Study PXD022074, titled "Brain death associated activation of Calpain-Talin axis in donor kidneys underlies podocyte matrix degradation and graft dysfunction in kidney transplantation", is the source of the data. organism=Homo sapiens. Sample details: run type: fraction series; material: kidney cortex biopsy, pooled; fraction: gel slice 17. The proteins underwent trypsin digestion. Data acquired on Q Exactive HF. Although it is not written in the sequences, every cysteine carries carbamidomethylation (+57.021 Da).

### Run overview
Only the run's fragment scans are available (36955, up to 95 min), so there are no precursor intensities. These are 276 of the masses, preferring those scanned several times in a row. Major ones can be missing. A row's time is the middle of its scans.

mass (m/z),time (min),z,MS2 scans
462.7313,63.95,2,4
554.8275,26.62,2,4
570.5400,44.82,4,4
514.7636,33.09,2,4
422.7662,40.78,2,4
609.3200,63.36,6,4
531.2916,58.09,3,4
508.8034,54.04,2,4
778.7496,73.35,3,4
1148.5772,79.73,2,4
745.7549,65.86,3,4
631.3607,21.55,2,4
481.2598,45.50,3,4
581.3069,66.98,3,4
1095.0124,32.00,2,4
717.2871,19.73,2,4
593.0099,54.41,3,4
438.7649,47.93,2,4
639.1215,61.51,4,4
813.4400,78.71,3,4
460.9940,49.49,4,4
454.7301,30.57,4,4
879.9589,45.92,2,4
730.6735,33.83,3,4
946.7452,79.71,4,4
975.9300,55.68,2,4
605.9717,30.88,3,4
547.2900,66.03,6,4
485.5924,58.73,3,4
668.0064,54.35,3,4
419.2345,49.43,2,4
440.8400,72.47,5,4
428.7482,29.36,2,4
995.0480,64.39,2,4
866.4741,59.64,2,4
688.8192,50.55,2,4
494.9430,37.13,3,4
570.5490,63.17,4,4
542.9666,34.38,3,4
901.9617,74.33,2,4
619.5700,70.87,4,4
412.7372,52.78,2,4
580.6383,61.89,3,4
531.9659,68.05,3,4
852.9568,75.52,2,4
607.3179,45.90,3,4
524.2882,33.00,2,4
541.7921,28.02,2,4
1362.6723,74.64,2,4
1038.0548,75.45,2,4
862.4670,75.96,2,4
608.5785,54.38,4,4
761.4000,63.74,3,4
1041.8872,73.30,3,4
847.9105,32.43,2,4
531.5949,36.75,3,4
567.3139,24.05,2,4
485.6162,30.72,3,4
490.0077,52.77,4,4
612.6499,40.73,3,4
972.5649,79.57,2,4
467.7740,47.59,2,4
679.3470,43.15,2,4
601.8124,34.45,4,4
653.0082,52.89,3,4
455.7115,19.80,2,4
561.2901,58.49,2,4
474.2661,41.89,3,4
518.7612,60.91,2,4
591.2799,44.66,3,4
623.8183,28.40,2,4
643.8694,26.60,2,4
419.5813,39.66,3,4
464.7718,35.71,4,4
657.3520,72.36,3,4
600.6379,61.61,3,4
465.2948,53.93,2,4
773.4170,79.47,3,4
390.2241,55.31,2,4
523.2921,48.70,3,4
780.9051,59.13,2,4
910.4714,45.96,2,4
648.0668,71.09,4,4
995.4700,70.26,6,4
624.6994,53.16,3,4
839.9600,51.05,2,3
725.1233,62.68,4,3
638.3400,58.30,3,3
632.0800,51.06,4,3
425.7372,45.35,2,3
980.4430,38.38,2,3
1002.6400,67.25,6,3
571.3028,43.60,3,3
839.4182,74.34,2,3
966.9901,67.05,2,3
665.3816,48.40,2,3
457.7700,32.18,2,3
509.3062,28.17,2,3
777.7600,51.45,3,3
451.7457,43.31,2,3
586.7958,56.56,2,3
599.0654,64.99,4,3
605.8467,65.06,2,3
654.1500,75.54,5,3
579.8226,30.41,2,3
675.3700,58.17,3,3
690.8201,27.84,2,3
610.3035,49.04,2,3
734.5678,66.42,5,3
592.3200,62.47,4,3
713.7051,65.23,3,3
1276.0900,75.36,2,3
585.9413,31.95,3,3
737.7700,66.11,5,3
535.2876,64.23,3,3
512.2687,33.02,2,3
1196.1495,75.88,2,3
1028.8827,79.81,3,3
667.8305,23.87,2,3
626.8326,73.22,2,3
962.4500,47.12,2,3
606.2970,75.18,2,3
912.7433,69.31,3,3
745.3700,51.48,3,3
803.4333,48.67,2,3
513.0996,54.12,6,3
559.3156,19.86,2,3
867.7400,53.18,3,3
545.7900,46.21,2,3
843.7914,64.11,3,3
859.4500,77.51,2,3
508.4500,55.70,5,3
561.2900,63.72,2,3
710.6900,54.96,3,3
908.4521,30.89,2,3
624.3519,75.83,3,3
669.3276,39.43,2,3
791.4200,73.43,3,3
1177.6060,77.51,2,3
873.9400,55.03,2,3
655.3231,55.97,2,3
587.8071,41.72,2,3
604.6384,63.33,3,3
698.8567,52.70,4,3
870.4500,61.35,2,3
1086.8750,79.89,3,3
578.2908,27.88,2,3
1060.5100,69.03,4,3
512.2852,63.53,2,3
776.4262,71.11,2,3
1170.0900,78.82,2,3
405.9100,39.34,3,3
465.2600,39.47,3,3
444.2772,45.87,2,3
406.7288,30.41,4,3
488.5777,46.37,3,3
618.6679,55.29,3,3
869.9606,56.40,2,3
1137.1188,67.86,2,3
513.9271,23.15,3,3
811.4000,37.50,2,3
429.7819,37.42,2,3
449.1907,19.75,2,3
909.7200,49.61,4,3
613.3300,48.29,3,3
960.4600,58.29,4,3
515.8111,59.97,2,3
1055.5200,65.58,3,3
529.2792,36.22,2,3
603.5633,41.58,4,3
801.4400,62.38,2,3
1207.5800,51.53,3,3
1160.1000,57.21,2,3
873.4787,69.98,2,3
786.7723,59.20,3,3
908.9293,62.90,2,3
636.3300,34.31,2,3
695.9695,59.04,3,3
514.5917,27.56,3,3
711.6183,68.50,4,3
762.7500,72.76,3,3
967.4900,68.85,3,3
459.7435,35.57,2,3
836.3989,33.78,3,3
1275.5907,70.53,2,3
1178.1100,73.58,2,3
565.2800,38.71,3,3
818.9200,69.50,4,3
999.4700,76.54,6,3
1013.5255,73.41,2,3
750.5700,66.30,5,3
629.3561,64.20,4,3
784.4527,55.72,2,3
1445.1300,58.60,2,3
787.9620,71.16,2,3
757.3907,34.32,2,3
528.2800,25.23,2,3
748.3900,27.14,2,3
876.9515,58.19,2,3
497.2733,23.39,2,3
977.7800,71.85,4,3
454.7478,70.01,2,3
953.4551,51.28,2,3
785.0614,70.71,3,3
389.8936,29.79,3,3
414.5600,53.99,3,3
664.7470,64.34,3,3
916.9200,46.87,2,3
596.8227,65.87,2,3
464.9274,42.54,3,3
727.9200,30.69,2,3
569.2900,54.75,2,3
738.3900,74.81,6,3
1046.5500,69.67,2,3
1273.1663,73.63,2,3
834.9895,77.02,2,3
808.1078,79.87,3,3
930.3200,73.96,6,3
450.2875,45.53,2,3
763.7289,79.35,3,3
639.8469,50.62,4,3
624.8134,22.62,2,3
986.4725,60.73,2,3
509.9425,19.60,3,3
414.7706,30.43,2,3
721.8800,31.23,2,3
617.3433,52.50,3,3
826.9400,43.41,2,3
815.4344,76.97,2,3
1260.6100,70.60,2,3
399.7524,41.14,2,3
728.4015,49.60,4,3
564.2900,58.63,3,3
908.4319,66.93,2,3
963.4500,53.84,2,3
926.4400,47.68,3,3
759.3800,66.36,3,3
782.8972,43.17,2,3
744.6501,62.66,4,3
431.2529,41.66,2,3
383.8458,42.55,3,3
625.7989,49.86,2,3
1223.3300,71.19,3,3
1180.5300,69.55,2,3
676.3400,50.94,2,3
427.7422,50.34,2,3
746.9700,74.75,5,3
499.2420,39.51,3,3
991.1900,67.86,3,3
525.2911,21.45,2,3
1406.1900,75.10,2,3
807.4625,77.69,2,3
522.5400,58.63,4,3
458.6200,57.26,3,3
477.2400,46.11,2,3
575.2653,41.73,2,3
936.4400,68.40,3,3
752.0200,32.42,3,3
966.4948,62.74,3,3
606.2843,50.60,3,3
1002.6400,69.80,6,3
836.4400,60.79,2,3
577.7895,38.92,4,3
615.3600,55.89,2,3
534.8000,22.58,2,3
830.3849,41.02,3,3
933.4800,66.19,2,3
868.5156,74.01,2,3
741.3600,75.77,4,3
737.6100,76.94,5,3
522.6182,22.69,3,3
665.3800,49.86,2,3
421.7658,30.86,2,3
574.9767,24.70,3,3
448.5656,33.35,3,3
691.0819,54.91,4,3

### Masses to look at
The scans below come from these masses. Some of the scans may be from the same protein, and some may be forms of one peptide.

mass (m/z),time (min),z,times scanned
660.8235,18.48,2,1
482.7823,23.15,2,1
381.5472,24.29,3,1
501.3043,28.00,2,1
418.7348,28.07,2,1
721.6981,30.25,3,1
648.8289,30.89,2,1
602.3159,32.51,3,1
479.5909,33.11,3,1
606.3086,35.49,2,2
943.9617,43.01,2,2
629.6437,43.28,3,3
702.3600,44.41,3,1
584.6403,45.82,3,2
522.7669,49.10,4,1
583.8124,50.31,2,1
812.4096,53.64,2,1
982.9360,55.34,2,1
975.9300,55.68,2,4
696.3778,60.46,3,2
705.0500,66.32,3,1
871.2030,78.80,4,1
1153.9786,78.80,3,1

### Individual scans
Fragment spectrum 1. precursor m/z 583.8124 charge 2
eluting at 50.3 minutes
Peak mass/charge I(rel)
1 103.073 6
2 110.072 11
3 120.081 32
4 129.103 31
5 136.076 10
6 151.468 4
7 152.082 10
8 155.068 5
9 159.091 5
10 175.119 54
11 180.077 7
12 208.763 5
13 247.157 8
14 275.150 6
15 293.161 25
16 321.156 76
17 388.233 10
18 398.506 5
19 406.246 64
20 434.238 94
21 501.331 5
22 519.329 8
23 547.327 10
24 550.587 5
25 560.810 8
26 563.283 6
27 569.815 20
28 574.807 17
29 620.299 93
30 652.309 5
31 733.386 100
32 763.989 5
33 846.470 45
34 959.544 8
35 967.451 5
Peptide matches:
1. FLKTGGETASR (confidence 0.80)
Protein: Tetratricopeptide repeat protein 12 (TTC12, Q9H892), if the peptide is right
Peak assignments: y1 175.119 | y4 434.238 | y5 563.283 | y6 620.299 | b5 547.327 | b7 733.386 | a5 519.329 | parent-H2O++ 574.807 | immonium F 120.081

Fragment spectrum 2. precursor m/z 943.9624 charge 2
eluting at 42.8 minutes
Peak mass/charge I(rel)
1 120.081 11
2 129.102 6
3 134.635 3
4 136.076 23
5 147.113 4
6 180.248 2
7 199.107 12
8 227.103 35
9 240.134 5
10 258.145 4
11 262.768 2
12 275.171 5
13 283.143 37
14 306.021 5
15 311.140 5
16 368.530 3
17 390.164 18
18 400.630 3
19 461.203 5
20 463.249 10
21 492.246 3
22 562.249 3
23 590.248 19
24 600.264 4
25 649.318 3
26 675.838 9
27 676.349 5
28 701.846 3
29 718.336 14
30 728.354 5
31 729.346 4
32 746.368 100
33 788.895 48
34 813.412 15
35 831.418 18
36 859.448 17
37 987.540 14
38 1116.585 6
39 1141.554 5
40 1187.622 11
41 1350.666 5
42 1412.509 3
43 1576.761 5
Peptide matches:
1. YFPEYAEKIPGESTQK (confidence 0.99)
Protein: Omega-amidase NIT2 (NIT2, Q9NQR4)
Peak assignments: y1 147.113 | y2 275.171 | y4 463.249 | y6 649.318 | y7 746.368 | y8 859.448 | y9 987.540 | y10 1116.585 | y11 1187.622 | y12 1350.666 | y12++ 675.838 | y14 1576.761 | y14++ 788.895 | b2 311.140 | b9 1141.554 | y1-H2O 129.102 | y2-NH3 258.145 | y7-H2O 728.354 | y7-NH3 729.346 | a2 283.143 | internal PE-CO 199.107 | internal PE 227.103 | internal PEY 390.164 | internal PEYA 461.203 | internal YAEK 492.246 | internal PEYAE 590.248 | internal PGESTQ 600.264 | internal PEYAEK 718.336 | immonium F 120.081 | immonium Y 136.076

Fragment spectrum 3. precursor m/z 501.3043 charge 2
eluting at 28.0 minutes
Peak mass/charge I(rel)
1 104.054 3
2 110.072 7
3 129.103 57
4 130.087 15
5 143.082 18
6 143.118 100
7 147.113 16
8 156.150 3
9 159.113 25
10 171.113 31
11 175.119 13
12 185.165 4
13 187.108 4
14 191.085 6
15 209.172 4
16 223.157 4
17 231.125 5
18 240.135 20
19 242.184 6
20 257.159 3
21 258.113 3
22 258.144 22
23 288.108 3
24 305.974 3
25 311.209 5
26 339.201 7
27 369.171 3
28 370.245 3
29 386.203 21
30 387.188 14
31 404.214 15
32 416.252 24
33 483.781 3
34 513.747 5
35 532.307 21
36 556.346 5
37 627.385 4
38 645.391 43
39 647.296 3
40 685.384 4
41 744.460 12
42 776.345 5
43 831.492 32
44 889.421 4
Peptide matches:
1. GLSVLKQEK (confidence 0.99)
Protein: Isoform 2 of Vesicle-associated membrane protein-associated protein A (VAPA, Q9P0L0-2)
Peak assignments: y1 147.113 | y3 404.214 | y4 532.307 | y5 645.391 | y6 744.460 | y7 831.492 | y7++ 416.252 | b2 171.113 | b3 258.144 | y1-H2O 129.103 | y1-NH3 130.087 | y3-H2O 386.203 | y3-NH3 387.188 | y5-H2O 627.385 | b3-H2O 240.135 | b4-H2O 339.201 | a2 143.118 | internal SV-CO 159.113 | internal SV 187.108 | internal LK 242.184 | internal KQ 257.159 | internal LKQ 370.245

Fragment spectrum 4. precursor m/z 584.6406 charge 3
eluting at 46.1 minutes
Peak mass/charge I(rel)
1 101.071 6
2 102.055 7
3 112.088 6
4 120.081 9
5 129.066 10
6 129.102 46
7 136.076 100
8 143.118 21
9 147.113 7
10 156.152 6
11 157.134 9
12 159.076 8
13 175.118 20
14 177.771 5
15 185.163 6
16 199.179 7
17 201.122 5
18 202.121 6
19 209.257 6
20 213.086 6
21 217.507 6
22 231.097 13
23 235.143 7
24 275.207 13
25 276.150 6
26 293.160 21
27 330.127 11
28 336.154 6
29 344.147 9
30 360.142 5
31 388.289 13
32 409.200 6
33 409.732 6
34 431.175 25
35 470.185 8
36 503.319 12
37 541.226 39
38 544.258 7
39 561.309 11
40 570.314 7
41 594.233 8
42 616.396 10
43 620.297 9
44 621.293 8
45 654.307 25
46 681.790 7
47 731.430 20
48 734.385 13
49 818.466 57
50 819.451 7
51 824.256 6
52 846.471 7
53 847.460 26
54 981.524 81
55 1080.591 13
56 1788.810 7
Peptide matches:
1. AGTEEAIVYSDIDLKK (confidence 0.99)
Protein: Omega-amidase NIT2 (NIT2, Q9NQR4)
Peak assignments: y1 147.113 | y2 275.207 | y3 388.289 | y4 503.319 | y5 616.396 | y6 731.430 | y7 818.466 | y7++ 409.732 | y8 981.524 | y9 1080.591 | b2 129.066 | y1-H2O 129.102 | b5-H2O 470.185 | b6-H2O 541.226 | b7-H2O 654.307 | a2 101.071 | a3 202.121 | internal GT 159.076 | internal TE-H2O 213.086 | internal TE 231.097 | internal EEA 330.127 | internal DID 344.147 | internal TEE 360.142 | internal TEEA 431.175 | immonium E 102.055 | immonium Y 136.076

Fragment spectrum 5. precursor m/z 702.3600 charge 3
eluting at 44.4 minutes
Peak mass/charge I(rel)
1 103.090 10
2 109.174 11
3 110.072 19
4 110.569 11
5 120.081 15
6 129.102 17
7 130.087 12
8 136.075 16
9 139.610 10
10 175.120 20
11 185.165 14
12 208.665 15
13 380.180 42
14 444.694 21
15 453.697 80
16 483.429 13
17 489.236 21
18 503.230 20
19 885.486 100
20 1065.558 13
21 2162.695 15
Peptide matches:
1. RASYGHSM[+15.9949]VVDPWGTVVAR picked at isotope +1 (confidence 0.90)
Protein: Deaminated glutathione amidase (NIT1, Q86X76)
Peak assignments: y1 175.120 | y8 885.486 | b7++ 380.180 | b8++ 453.697 | b9++ 503.230 | b8-H2O++ 444.694 | immonium H 110.072 | immonium Y 136.075

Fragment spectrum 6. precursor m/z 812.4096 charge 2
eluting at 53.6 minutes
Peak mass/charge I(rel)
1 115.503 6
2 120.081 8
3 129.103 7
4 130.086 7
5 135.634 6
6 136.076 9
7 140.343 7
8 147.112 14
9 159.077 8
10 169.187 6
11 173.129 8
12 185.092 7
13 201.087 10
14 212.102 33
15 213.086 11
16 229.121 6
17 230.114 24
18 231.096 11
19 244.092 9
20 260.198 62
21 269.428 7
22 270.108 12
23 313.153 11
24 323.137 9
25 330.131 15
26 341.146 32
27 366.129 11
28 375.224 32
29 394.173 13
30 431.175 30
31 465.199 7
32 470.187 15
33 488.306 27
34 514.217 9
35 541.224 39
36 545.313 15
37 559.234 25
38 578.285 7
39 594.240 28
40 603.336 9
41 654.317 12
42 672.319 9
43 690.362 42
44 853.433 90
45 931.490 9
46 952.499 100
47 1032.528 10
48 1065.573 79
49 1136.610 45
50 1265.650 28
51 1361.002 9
Compared with scan 4, the neutral mass is about 128.10 Da lighter. Recurring here: that scan's y1. Shifted by that mass: scan 4's y3 to 260.198 (y2 here), y4 to 375.224 (y3 here), y5 to 488.306 (y4 here), y6 to 603.336 (y5 here), y7 to 690.362 (y6 here).
Peptide matches:
1. AGTEEAIVYSDIDLK (confidence 0.99)
Protein: Omega-amidase NIT2 (NIT2, Q9NQR4)
Peak assignments: y1 147.112 | y2 260.198 | y3 375.224 | y4 488.306 | y5 603.336 | y6 690.362 | y7 853.433 | y8 952.499 | y9 1065.573 | y10 1136.610 | y11 1265.650 | b3 230.114 | b6 559.234 | b7 672.319 | y1-H2O 129.103 | y1-NH3 130.086 | b3-H2O 212.102 | b4-H2O 341.146 | b5-H2O 470.187 | b6-H2O 541.224 | b7-H2O 654.317 | internal GT 159.077 | internal EA 201.087 | internal TE-H2O 213.086 | internal TE 231.096 | internal EEA 330.131 | internal YSD 366.129 | internal TEEA 431.175 | internal VYSD 465.199 | immonium Y 136.076

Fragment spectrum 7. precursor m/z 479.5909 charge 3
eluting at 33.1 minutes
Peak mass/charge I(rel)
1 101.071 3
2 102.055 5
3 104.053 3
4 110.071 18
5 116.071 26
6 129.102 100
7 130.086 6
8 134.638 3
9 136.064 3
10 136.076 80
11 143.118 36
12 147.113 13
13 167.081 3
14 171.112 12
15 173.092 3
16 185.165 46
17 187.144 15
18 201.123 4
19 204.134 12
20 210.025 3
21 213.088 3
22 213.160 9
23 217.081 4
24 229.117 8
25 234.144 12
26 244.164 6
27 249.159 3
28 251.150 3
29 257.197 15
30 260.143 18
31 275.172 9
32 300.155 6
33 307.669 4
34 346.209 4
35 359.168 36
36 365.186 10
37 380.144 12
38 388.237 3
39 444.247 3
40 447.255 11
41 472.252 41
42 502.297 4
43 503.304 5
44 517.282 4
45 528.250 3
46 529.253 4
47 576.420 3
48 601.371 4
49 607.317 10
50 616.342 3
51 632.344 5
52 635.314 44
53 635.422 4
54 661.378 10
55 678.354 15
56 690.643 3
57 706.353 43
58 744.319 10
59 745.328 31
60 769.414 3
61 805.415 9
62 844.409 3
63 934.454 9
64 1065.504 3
Peptide matches:
1. RSDLYAVEMKKP (confidence 0.99)
Protein: Omega-amidase NIT2 (NIT2, Q9NQR4)
Peak assignments: y1 116.071 | y2 244.164 | y4 503.304 | y5 632.344 | b3 359.168 | b4 472.252 | b5 635.314 | b6 706.353 | b7 805.415 | b8 934.454 | b9 1065.504 | y5-H2O++ 307.669 | a5 607.317 | a6 678.354 | internal AVE 300.155 | internal MKK 388.237 | internal EMKK 517.282 | immonium E 102.055 | immonium M 104.053 | immonium Y 136.076

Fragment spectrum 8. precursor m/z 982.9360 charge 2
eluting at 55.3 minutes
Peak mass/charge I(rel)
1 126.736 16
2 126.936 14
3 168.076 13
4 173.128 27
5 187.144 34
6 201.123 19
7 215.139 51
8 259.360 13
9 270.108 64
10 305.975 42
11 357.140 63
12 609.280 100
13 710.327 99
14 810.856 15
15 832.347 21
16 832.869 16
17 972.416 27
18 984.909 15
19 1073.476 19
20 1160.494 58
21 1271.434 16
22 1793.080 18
Peptide matches:
1. TLSPGDSFSTFDTPYCR[+14.0157] (confidence 0.40)
Protein: Omega-amidase NIT2 (NIT2, Q9NQR4), if the peptide is right
Peak assignments: y4 609.280 | y5 710.327 | y7 972.416 | y8 1073.476 | y9 1160.494 | y14++ 832.347 | b2 215.139 | a2 187.144 | internal LS-CO 173.128 | internal LS 201.123 | internal PGD 270.108 | internal SPGD 357.140

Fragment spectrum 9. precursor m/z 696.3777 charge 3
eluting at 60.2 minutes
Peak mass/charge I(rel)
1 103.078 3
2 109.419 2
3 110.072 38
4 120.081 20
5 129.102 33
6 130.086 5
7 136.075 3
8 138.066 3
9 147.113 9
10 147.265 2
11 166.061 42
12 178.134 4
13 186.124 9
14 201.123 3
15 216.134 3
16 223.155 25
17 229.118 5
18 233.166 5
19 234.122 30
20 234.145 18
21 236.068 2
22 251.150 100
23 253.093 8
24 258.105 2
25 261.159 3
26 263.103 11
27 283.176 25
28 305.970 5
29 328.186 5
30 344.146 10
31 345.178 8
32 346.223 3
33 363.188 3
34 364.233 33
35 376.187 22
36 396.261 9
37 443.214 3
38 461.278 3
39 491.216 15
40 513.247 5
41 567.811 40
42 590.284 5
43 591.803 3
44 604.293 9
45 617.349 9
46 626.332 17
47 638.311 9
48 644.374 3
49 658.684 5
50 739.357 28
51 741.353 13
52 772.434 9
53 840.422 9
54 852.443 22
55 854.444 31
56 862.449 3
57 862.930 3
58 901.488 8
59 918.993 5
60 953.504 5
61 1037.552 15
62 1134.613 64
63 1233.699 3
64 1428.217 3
Peptide matches:
1. IHLFDIDVPGKITFQESK (confidence 0.99)
Protein: Omega-amidase NIT2 (NIT2, Q9NQR4)
Peak assignments: y1 147.113 | y2 234.145 | y3 363.188 | y5 638.311 | y6 739.357 | y7 852.443 | y9 1037.552 | y10 1134.613 | y10++ 567.811 | y11 1233.699 | y11++ 617.349 | y15++ 862.449 | y16++ 918.993 | y17+++ 658.684 | b2 251.150 | b3 364.233 | b5 626.332 | b7 854.444 | b8 953.504 | y1-H2O 129.102 | y1-NH3 130.086 | y2-H2O 216.134 | y3-H2O 345.178 | b3-H2O 346.223 | a2 223.155 | internal GK 186.124 | internal DI-CO 201.123 | internal DI 229.118 | internal LF-CO 233.166 | internal LF 261.159 | internal FD 263.103 | internal PGK 283.176 | internal IDV 328.186 | internal DID 344.146 | internal LFD 376.187 | internal PGKI 396.261 | internal DIDV 443.214 | internal FDID 491.216 | internal HLFD 513.247 | internal PGKITF 644.374 | immonium H 110.072 | immonium F 120.081

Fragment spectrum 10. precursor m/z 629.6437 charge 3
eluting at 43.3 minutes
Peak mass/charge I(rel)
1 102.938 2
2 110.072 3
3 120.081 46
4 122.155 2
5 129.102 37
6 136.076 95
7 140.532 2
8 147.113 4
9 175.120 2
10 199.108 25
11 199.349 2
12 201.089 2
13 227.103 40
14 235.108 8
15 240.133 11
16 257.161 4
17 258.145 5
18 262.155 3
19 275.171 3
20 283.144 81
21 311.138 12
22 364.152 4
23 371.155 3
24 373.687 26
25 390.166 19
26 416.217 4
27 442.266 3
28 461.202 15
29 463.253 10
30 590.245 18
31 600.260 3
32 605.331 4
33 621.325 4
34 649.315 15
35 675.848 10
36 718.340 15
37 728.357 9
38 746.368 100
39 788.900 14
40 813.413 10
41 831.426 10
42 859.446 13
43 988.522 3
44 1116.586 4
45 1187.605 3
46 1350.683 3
The same neutral mass as scan 2, in a different charge state and at about the same time. Recurring here: that scan's y4, y6, y7, y8, y10, y12, y12++ and y14++.
Peptide matches:
1. YFPEYAEKIPGESTQK (confidence 0.99)
Protein: Omega-amidase NIT2 (NIT2, Q9NQR4)
Peak assignments: y1 147.113 | y2 275.171 | y4 463.253 | y6 649.315 | y7 746.368 | y7++ 373.687 | y8 859.446 | y10 1116.586 | y12 1350.683 | y12++ 675.848 | y14++ 788.900 | b2 311.138 | y1-H2O 129.102 | y2-H2O 257.161 | y2-NH3 258.145 | y7-H2O 728.357 | a2 283.144 | internal PE-CO 199.108 | internal PE 227.103 | internal YA 235.108 | internal EYA 364.152 | internal PGES 371.155 | internal PEY 390.166 | internal AEKI 442.266 | internal PEYA 461.202 | internal PEYAE 590.245 | internal PGESTQ 600.260 | internal PEYAEK 718.340 | immonium F 120.081 | immonium Y 136.076

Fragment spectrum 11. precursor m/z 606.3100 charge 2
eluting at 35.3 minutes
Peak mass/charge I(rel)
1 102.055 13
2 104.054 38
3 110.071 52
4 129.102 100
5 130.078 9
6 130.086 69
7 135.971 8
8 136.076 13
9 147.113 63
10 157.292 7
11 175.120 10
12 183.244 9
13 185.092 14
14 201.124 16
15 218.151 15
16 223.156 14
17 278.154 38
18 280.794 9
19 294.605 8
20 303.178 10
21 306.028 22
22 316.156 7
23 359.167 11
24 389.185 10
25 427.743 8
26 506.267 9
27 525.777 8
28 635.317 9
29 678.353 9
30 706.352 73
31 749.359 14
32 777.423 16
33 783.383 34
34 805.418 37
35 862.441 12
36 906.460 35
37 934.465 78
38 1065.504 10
Against scan 7, this peptide measures about 225.15 Da lighter. Shared peaks include that scan's b3, b5, b6, b7, b8 and b9. Moved by the same mass: scan 7's y4 to 278.154 (y2 here).
Peptide matches:
1. RSDLYAVEMK (confidence 0.99)
Protein: Omega-amidase NIT2 (NIT2, Q9NQR4)
Peak assignments: y1 147.113 | y2 278.154 | y4 506.267 | b3 359.167 | b5 635.317 | b6 706.352 | b7 805.418 | b8 934.465 | b9 1065.504 | y1-H2O 129.102 | y1-NH3 130.086 | y3-H2O 389.185 | a6 678.353 | a7 777.423 | immonium E 102.055 | immonium M 104.054 | immonium Y 136.076

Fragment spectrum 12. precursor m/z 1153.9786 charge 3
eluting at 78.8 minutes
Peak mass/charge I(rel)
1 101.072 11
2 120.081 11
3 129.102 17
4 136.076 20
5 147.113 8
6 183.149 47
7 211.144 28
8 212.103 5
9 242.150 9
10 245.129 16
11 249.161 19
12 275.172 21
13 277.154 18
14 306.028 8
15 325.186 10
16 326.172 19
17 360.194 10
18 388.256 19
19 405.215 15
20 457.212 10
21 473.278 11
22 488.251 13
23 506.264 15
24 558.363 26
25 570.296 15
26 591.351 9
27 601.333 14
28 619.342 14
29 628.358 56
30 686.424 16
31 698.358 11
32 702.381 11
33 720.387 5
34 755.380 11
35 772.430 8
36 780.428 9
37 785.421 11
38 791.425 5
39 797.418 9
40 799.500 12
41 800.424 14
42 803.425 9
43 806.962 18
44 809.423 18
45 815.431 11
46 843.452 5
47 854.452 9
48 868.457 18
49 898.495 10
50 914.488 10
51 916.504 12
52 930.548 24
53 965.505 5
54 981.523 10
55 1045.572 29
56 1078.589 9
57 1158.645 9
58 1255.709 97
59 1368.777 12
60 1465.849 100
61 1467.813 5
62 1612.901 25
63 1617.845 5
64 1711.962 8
Peptide matches:
1. YLQTLTTIAAEKNSTIVFPLPIDMLQGIIGAK (confidence 0.99)
Protein: Stomatin (STOM, P27105)
Peak assignments: y1 147.113 | y3 275.172 | y4 388.256 | y6 558.363 | y7 686.424 | y8 799.500 | y9 930.548 | y10 1045.572 | y11 1158.645 | y12 1255.709 | y12++ 628.358 | y13 1368.777 | y14 1465.849 | y15 1612.901 | y15++ 806.962 | y16 1711.962 | b2 277.154 | b3 405.215 | b4 506.264 | b5 619.342 | b6 720.387 | y1-H2O 129.102 | b4-H2O 488.251 | b5-H2O 601.333 | b6-H2O 702.381 | b7-H2O 803.425 | b8-H2O 916.504 | b15-H2O 1617.845 | b15-H2O++ 809.423 | a2 249.161 | a5 591.351 | internal PL-CO 183.149 | internal PL 211.144 | internal LQ 242.150 | internal FP 245.129 | internal PID 326.172 | internal PIDM 457.212 | internal PIDML 570.296 | internal PIDMLQ 698.358 | immonium Q 101.072 | immonium F 120.081 | immonium Y 136.076

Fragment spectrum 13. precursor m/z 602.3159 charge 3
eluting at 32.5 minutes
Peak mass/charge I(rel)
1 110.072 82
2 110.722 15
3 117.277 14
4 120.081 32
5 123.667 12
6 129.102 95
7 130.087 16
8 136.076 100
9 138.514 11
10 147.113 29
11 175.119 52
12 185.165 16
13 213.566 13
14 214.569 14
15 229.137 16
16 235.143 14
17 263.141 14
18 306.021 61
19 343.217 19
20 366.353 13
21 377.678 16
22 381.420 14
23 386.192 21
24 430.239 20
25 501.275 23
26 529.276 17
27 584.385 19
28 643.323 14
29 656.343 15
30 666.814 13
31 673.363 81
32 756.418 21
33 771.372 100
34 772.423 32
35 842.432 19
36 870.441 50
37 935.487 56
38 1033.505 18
Peptide matches:
1. SRAVDNQVYVATASPAR (confidence 0.99)
Protein: Omega-amidase NIT2 (NIT2, Q9NQR4)
Peak assignments: y1 175.119 | y4 430.239 | y5 501.275 | y7 673.363 | y8 772.423 | y9 935.487 | b5 529.276 | b6 643.323 | b7 771.372 | b7++ 386.192 | b8 870.441 | b9 1033.505 | y7-NH3 656.343 | b7-NH3++ 377.678 | internal VY-CO 235.143 | internal VY 263.141 | immonium Y 136.076

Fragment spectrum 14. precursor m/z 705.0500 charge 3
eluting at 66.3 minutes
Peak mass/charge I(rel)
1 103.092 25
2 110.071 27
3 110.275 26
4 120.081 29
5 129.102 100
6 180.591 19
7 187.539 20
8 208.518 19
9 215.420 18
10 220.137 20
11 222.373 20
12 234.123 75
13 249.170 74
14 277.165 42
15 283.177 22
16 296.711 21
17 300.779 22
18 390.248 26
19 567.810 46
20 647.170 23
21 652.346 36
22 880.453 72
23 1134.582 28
Peptide matches:
1. [+26.0157]-IHLFDIDVPGKITFQESK (confidence 0.40)
Protein: Omega-amidase NIT2 (NIT2, Q9NQR4), if the peptide is right
Peak assignments: y10++ 567.810 | b2 277.165 | b3 390.248 | b5 652.346 | b7 880.453 | y1-H2O 129.102 | a2 249.170 | internal PGK 283.177 | immonium H 110.071 | immonium F 120.081

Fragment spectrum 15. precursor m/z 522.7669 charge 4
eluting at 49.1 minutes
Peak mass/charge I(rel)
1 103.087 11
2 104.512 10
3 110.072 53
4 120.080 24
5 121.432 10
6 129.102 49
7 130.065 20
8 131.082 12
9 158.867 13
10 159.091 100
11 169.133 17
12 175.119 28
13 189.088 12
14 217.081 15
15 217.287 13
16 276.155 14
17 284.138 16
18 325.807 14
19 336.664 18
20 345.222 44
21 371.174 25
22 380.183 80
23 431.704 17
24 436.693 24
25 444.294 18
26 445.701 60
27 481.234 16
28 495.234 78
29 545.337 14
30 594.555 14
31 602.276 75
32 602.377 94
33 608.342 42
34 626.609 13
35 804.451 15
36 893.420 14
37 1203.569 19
Peptide matches:
1. RASYGHSMVVDPWGTVVAR (confidence 0.99)
Protein: Deaminated glutathione amidase (NIT1, Q86X76)
Peak assignments: y1 175.119 | y3 345.222 | y4 444.294 | y5 545.337 | b6++ 336.664 | b7++ 380.183 | b8++ 445.701 | b9++ 495.234 | b11 1203.569 | b11++ 602.276 | b7-H2O++ 371.174 | b8-H2O++ 436.693 | internal PW 284.138 | immonium H 110.072 | immonium W 159.091

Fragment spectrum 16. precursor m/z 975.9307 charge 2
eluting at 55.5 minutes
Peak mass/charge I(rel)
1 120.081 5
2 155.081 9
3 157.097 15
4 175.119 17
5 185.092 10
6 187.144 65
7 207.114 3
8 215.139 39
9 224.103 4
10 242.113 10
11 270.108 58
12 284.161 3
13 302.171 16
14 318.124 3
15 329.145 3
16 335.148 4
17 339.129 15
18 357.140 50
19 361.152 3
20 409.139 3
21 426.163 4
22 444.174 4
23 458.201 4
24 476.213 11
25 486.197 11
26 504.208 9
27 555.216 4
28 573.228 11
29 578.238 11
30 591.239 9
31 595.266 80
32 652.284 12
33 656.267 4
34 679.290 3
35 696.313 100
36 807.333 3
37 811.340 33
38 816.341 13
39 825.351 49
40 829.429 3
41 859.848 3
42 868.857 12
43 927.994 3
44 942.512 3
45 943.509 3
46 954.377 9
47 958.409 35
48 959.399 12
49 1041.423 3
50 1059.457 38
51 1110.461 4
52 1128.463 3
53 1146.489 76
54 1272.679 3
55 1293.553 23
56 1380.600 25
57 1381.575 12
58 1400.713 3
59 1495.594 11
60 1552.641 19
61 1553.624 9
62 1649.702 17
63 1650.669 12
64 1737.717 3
Peptide matches:
1. TLSPGDSFSTFDTPYCR (confidence 0.99)
Protein: Omega-amidase NIT2 (NIT2, Q9NQR4)
Peak assignments: y1 175.119 | y2 335.148 | y4 595.266 | y5 696.313 | y6 811.340 | y7 958.409 | y8 1059.457 | y9 1146.489 | y10 1293.553 | y11 1380.600 | y13 1552.641 | y14 1649.702 | y14++ 825.351 | y15++ 868.857 | b2 215.139 | b3 302.171 | y2-NH3 318.124 | y4-NH3 578.238 | y5-NH3 679.290 | y9-H2O 1128.463 | y14-H2O++ 816.341 | y15-H2O++ 859.848 | b3-H2O 284.161 | a2 187.144 | internal PG 155.081 | internal SP-CO 157.097 | internal SP 185.092 | internal SPG-H2O 224.103 | internal SPG 242.113 | internal PGD 270.108 | internal SPGD 357.140 | internal PGDSF 504.208 | internal PGDSFS 591.239 | immonium F 120.081

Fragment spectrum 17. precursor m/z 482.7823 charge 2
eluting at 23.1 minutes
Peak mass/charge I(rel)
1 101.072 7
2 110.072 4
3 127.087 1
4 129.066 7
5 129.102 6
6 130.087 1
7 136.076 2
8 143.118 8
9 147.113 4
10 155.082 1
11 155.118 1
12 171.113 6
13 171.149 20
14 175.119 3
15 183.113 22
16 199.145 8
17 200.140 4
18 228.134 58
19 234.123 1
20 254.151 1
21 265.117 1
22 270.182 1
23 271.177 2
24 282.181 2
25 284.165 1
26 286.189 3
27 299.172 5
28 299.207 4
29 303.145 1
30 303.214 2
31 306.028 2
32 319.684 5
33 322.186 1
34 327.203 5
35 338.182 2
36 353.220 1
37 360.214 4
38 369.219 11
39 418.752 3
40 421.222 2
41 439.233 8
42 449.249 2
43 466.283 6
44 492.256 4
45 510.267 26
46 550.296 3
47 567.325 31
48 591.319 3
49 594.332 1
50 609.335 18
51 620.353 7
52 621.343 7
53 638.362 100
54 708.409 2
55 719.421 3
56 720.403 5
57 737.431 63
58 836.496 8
Peptide matches:
1. GAVVATYRK (confidence 0.99)
Protein: Deaminated glutathione amidase (NIT1, Q86X76)
Peak assignments: y1 147.113 | y2 303.214 | y4 567.325 | y4++ 284.165 | y5 638.362 | y5++ 319.684 | y6 737.431 | y6++ 369.219 | y7 836.496 | y7++ 418.752 | b2 129.066 | b3 228.134 | b4 327.203 | y1-H2O 129.102 | y1-NH3 130.087 | y2-NH3 286.189 | y3-NH3 449.249 | y4-NH3 550.296 | y5-H2O 620.353 | y6-H2O 719.421 | y6-NH3 720.403 | y6-H2O++ 360.214 | a2 101.072 | a3 200.140 | a4 299.207 | internal AV-CO 143.118 | internal AV 171.113 | internal VV-CO 171.149 | internal VV 199.145 | internal TY 265.117 | internal AVV 270.182 | internal TYR 421.222 | internal ATYR 492.256 | immonium Y 136.076

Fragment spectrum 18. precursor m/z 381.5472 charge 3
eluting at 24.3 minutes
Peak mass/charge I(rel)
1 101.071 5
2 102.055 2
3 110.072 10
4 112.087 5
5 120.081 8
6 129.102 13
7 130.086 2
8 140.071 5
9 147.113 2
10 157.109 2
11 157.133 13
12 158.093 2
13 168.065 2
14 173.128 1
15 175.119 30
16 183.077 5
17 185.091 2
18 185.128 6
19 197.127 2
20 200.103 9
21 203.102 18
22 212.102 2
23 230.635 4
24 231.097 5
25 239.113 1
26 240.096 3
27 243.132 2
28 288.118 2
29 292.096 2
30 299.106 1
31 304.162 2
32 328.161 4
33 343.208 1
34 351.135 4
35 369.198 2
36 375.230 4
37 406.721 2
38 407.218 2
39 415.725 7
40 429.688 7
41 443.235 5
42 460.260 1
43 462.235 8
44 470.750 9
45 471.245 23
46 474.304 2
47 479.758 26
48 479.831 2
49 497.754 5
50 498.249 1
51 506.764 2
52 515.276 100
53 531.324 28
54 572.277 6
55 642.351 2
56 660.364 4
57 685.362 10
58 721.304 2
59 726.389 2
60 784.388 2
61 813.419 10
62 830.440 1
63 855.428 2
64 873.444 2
Peptide matches:
1. IAQQLERER (confidence 0.99)
Protein: Charged multivesicular body protein 6 (CHMP6, Q96FZ7)
Peak assignments: y1 175.119 | y2 304.162 | y3 460.260 | y3++ 230.635 | y6 830.440 | y6++ 415.725 | y7++ 479.758 | y8++ 515.276 | b2 185.128 | y1-H2O 157.109 | y1-NH3 158.093 | y3-NH3 443.235 | y4-NH3 572.277 | y5-NH3 685.362 | y6-NH3 813.419 | y6-H2O++ 406.721 | y6-NH3++ 407.218 | y7-H2O++ 470.750 | y7-NH3++ 471.245 | y8-NH3++ 506.764 | a2 157.133 | internal AQ 200.103 | internal LE 243.132 | internal AQQ 328.161 | immonium Q 101.071 | immonium E 102.055 | immonium R-NH3 112.087

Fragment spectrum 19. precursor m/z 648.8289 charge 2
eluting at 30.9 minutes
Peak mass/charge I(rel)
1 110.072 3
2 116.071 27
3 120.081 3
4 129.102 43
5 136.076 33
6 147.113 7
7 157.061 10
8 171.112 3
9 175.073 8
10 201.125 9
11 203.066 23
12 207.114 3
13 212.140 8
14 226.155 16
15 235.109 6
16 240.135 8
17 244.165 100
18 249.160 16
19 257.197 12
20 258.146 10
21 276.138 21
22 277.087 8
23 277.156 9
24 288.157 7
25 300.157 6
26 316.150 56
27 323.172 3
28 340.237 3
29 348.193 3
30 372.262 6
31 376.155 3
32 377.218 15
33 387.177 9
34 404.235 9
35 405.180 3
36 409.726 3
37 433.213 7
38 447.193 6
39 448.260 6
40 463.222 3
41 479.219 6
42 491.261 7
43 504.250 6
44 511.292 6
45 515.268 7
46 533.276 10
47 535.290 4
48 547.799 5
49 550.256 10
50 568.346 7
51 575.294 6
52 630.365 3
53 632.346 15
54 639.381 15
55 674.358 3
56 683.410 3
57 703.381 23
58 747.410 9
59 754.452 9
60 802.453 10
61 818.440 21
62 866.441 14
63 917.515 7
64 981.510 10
Peptide matches:
1. SDLYAVEM[+15.9949]KKP (confidence 0.99)
Protein: Omega-amidase NIT2 (NIT2, Q9NQR4)
Peak assignments: y1 116.071 | y2 244.165 | y3 372.262 | y6 747.410 | y7 818.440 | y7++ 409.726 | y8 981.510 | y8++ 491.261 | y9++ 547.799 | b2 203.066 | b3 316.150 | b4 479.219 | b5 550.256 | y2-H2O 226.155 | y6-CH4SO 683.410 | y7-CH4SO 754.452 | y8-CH4SO 917.515 | a2 175.073 | a3 288.157 | internal AV 171.112 | internal YA-CO 207.114 | internal YA 235.109 | internal LY-CO 249.160 | internal KK 257.197 | internal M[+15.9949]K 276.138 | internal EM[+15.9949] 277.087 | internal LY 277.156 | internal AVE 300.157 | internal LYA 348.193 | internal VEM[+15.9949] 376.155 | internal M[+15.9949]KK 404.235 | internal EM[+15.9949]K 405.180 | internal AVEM[+15.9949] 447.193 | internal DLYA 463.222 | internal VEM[+15.9949]K 504.250 | internal EM[+15.9949]KK 533.276 | immonium Y 136.076

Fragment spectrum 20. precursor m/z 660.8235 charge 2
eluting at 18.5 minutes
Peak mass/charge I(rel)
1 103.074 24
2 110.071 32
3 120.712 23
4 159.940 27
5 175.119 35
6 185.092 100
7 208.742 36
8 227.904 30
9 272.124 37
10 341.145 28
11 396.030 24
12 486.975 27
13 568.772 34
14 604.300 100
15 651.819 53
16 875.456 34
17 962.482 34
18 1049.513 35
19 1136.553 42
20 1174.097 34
Peptide matches:
1. [+42.0106]-AASSSGEKEKER (confidence 0.99)
Protein: Mediator of RNA polymerase II transcription subunit 4 (MED4, Q9NPJ6)
Peak assignments: y1 175.119 | y7 875.456 | y8 962.482 | y9 1049.513 | y10 1136.553 | y10++ 568.772 | y11++ 604.300 | b2 185.092 | b3 272.124 | b4-H2O 341.145 | parent-H2O++ 651.819

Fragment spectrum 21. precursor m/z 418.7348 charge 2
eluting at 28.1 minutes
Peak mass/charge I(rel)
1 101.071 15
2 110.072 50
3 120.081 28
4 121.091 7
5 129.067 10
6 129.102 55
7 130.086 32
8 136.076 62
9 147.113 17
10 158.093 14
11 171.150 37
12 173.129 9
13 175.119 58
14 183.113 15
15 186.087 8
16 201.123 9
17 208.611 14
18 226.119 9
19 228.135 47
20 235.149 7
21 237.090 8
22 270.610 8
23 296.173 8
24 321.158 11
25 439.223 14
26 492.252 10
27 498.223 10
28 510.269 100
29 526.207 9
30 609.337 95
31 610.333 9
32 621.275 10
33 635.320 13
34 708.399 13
Against scan 17, the neutral mass is about 128.10 Da lighter. The peaks in common include that scan's b2 and b3. Moved by the same mass: that scan's y2 to 175.119 (y1 here), y5 to 510.269 (y4 here), y6 to 609.337 (y5 here), y7 to 708.399 (y6 here).
Peptide matches:
1. GAVVATYR (confidence 0.99)
Protein: Deaminated glutathione amidase (NIT1, Q86X76)
Peak assignments: y1 175.119 | y4 510.269 | y5 609.337 | y6 708.399 | b2 129.067 | b3 228.135 | y1-NH3 158.093 | y2-NH3 321.158 | y4-H2O 492.252 | a2 101.071 | immonium Y 136.076

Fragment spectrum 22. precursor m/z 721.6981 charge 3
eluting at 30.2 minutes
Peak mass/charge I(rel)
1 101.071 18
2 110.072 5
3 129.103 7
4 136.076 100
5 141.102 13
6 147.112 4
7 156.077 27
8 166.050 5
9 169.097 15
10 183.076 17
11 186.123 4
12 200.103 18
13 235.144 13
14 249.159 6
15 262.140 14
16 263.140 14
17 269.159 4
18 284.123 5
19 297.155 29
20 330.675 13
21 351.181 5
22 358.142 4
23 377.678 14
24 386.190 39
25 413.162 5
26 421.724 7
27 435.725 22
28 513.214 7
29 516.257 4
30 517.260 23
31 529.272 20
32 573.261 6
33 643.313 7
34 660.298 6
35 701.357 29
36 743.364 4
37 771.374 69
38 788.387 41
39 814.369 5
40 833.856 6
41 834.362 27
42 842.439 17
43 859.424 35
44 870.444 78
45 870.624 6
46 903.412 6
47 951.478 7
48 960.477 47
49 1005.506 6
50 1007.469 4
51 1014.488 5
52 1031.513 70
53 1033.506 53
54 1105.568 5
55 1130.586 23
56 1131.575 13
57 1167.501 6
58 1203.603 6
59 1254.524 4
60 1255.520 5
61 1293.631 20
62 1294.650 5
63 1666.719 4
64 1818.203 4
Relative to scan 13, this peptide measures about 358.15 Da heavier. Shared peaks include scan 13's b5, b6, b7, b7++, b8 and b9. Moved by the same mass: scan 13's y4 to 788.387 (y7 here), y5 to 859.424 (y8 here), y7 to 1031.513 (y10 here), y8 to 1130.586 (y11 here), y9 to 1293.631 (y12 here).
Peptide matches:
1. SRAVDNQVYVATASPARDDK (confidence 0.99)
Protein: Omega-amidase NIT2 (NIT2, Q9NQR4)
Peak assignments: y1 147.112 | y2 262.140 | y6 701.357 | y6++ 351.181 | y7 788.387 | y8 859.424 | y9 960.477 | y10 1031.513 | y10++ 516.257 | y11 1130.586 | y12 1293.631 | b5 529.272 | b6 643.313 | b7 771.374 | b7++ 386.190 | b8 870.444 | b8++ 435.725 | b9 1033.506 | b9++ 517.260 | b11 1203.603 | b18++ 951.478 | y1-H2O 129.103 | y10-NH3 1014.488 | b7-NH3++ 377.678 | a9 1005.506 | internal PA-CO 141.102 | internal PA 169.097 | internal VY-CO 235.144 | internal VY 263.140 | immonium Q 101.071 | immonium Y 136.076

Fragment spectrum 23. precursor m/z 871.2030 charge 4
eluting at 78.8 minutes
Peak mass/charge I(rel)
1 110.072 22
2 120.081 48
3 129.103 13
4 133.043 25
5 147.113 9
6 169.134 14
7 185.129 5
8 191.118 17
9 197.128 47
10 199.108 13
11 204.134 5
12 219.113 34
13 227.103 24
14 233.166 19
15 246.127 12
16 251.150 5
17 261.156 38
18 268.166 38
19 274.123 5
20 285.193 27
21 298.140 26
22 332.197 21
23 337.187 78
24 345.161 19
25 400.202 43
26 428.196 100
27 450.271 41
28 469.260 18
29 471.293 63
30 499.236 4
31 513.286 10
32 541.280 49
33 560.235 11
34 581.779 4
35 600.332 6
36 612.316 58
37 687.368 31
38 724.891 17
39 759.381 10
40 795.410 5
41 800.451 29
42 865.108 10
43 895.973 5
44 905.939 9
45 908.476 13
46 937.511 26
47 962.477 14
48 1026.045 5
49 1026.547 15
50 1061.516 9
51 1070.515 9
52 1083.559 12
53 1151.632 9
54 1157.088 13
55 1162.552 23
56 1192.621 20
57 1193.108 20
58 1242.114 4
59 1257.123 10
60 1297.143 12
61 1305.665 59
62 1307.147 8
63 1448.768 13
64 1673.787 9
Peptide matches:
1. [+26.0157]-LGACLAFLPEAFDFIARDPAETLHLSEPLGGK (confidence 0.90)
Protein: Deaminated glutathione amidase (NIT1, Q86X76)
Peak assignments: y1 147.113 | y2 204.134 | y3 261.156 | y5 471.293 | y6 600.332 | y7 687.368 | y8 800.451 | y9 937.511 | y9++ 469.260 | y11 1151.632 | y14 1448.768 | y14++ 724.891 | y17++ 895.973 | y19++ 1026.045 | y20++ 1083.559 | y21++ 1157.088 | y22++ 1192.621 | y22+++ 795.410 | y24++ 1305.665 | y25+++ 908.476 | b2 197.128 | b3 268.166 | b4 428.196 | b5 541.280 | b6 612.316 | b7 759.381 | y1-H2O 129.103 | y24-NH3++ 1297.143 | a2 169.134 | a4 400.202 | a5 513.286 | internal LA 185.129 | internal AF-CO 191.118 | internal PE-CO 199.108 | internal AF 219.113 | internal PE 227.103 | internal CL-CO 246.127 | internal LH 251.150 | internal CL 274.123 | internal PEA 298.140 | internal LAF 332.197 | internal ACL 345.161 | internal PEAFD 560.235 | immonium H 110.072 | immonium F 120.081 | immonium C(cam) 133.043

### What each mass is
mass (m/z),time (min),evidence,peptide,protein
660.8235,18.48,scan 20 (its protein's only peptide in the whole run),[+42.0106]-AASSSGEKEKER,MED4 (rests on one peptide)
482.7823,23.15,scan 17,GAVVATYRK,NIT1
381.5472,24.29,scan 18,IAQQLERER,CHMP6
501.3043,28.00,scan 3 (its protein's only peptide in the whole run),GLSVLKQEK,VAPA (rests on one peptide)
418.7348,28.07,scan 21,GAVVATYR,NIT1
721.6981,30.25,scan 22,SRAVDNQVYVATASPARDDK,NIT2
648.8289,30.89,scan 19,SDLYAVEM[+15.9949]KKP,NIT2
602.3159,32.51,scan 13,SRAVDNQVYVATASPAR,NIT2
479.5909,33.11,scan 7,RSDLYAVEMKKP,NIT2
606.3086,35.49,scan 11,RSDLYAVEMK,NIT2
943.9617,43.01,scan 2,YFPEYAEKIPGESTQK,NIT2
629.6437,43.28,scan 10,YFPEYAEKIPGESTQK,NIT2
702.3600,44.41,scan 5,RASYGHSM[+15.9949]VVDPWGTVVAR picked at isotope +1,NIT1
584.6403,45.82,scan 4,AGTEEAIVYSDIDLKK,NIT2
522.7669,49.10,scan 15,RASYGHSMVVDPWGTVVAR,NIT1
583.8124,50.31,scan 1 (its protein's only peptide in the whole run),FLKTGGETASR (uncertain),"TTC12, if the peptide is right (rests on one peptide)"
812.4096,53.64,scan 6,AGTEEAIVYSDIDLK,NIT2
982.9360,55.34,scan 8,TLSPGDSFSTFDTPYCR[+14.0157] (only a guess),"NIT2, if the peptide is right"
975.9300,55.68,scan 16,TLSPGDSFSTFDTPYCR,NIT2
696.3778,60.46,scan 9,IHLFDIDVPGKITFQESK,NIT2
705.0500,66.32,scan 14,[+26.0157]-IHLFDIDVPGKITFQESK (only a guess),"NIT2, if the peptide is right"
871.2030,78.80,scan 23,[+26.0157]-LGACLAFLPEAFDFIARDPAETLHLSEPLGGK,NIT1
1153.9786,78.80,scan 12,YLQTLTTIAAEKNSTIVFPLPIDMLQGIIGAK,STOM

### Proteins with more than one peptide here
- Scans 2, 4, 6, 7, 9, 10, 11, 13, 16, 19 and 22: 10 peptides of Omega-amidase NIT2 (NIT2, Q9NQR4). These scans cover residues 53-68, 113-147, 194-213, 235-250 and 265-276 of its 276 residues. Scans 8 and 14 may belong here too.
- Scans 5, 15, 17, 21 and 23: 4 peptides of Deaminated glutathione amidase (NIT1, Q86X76). These scans cover residues 77-108, 153-161 and 266-284 of its 327 residues.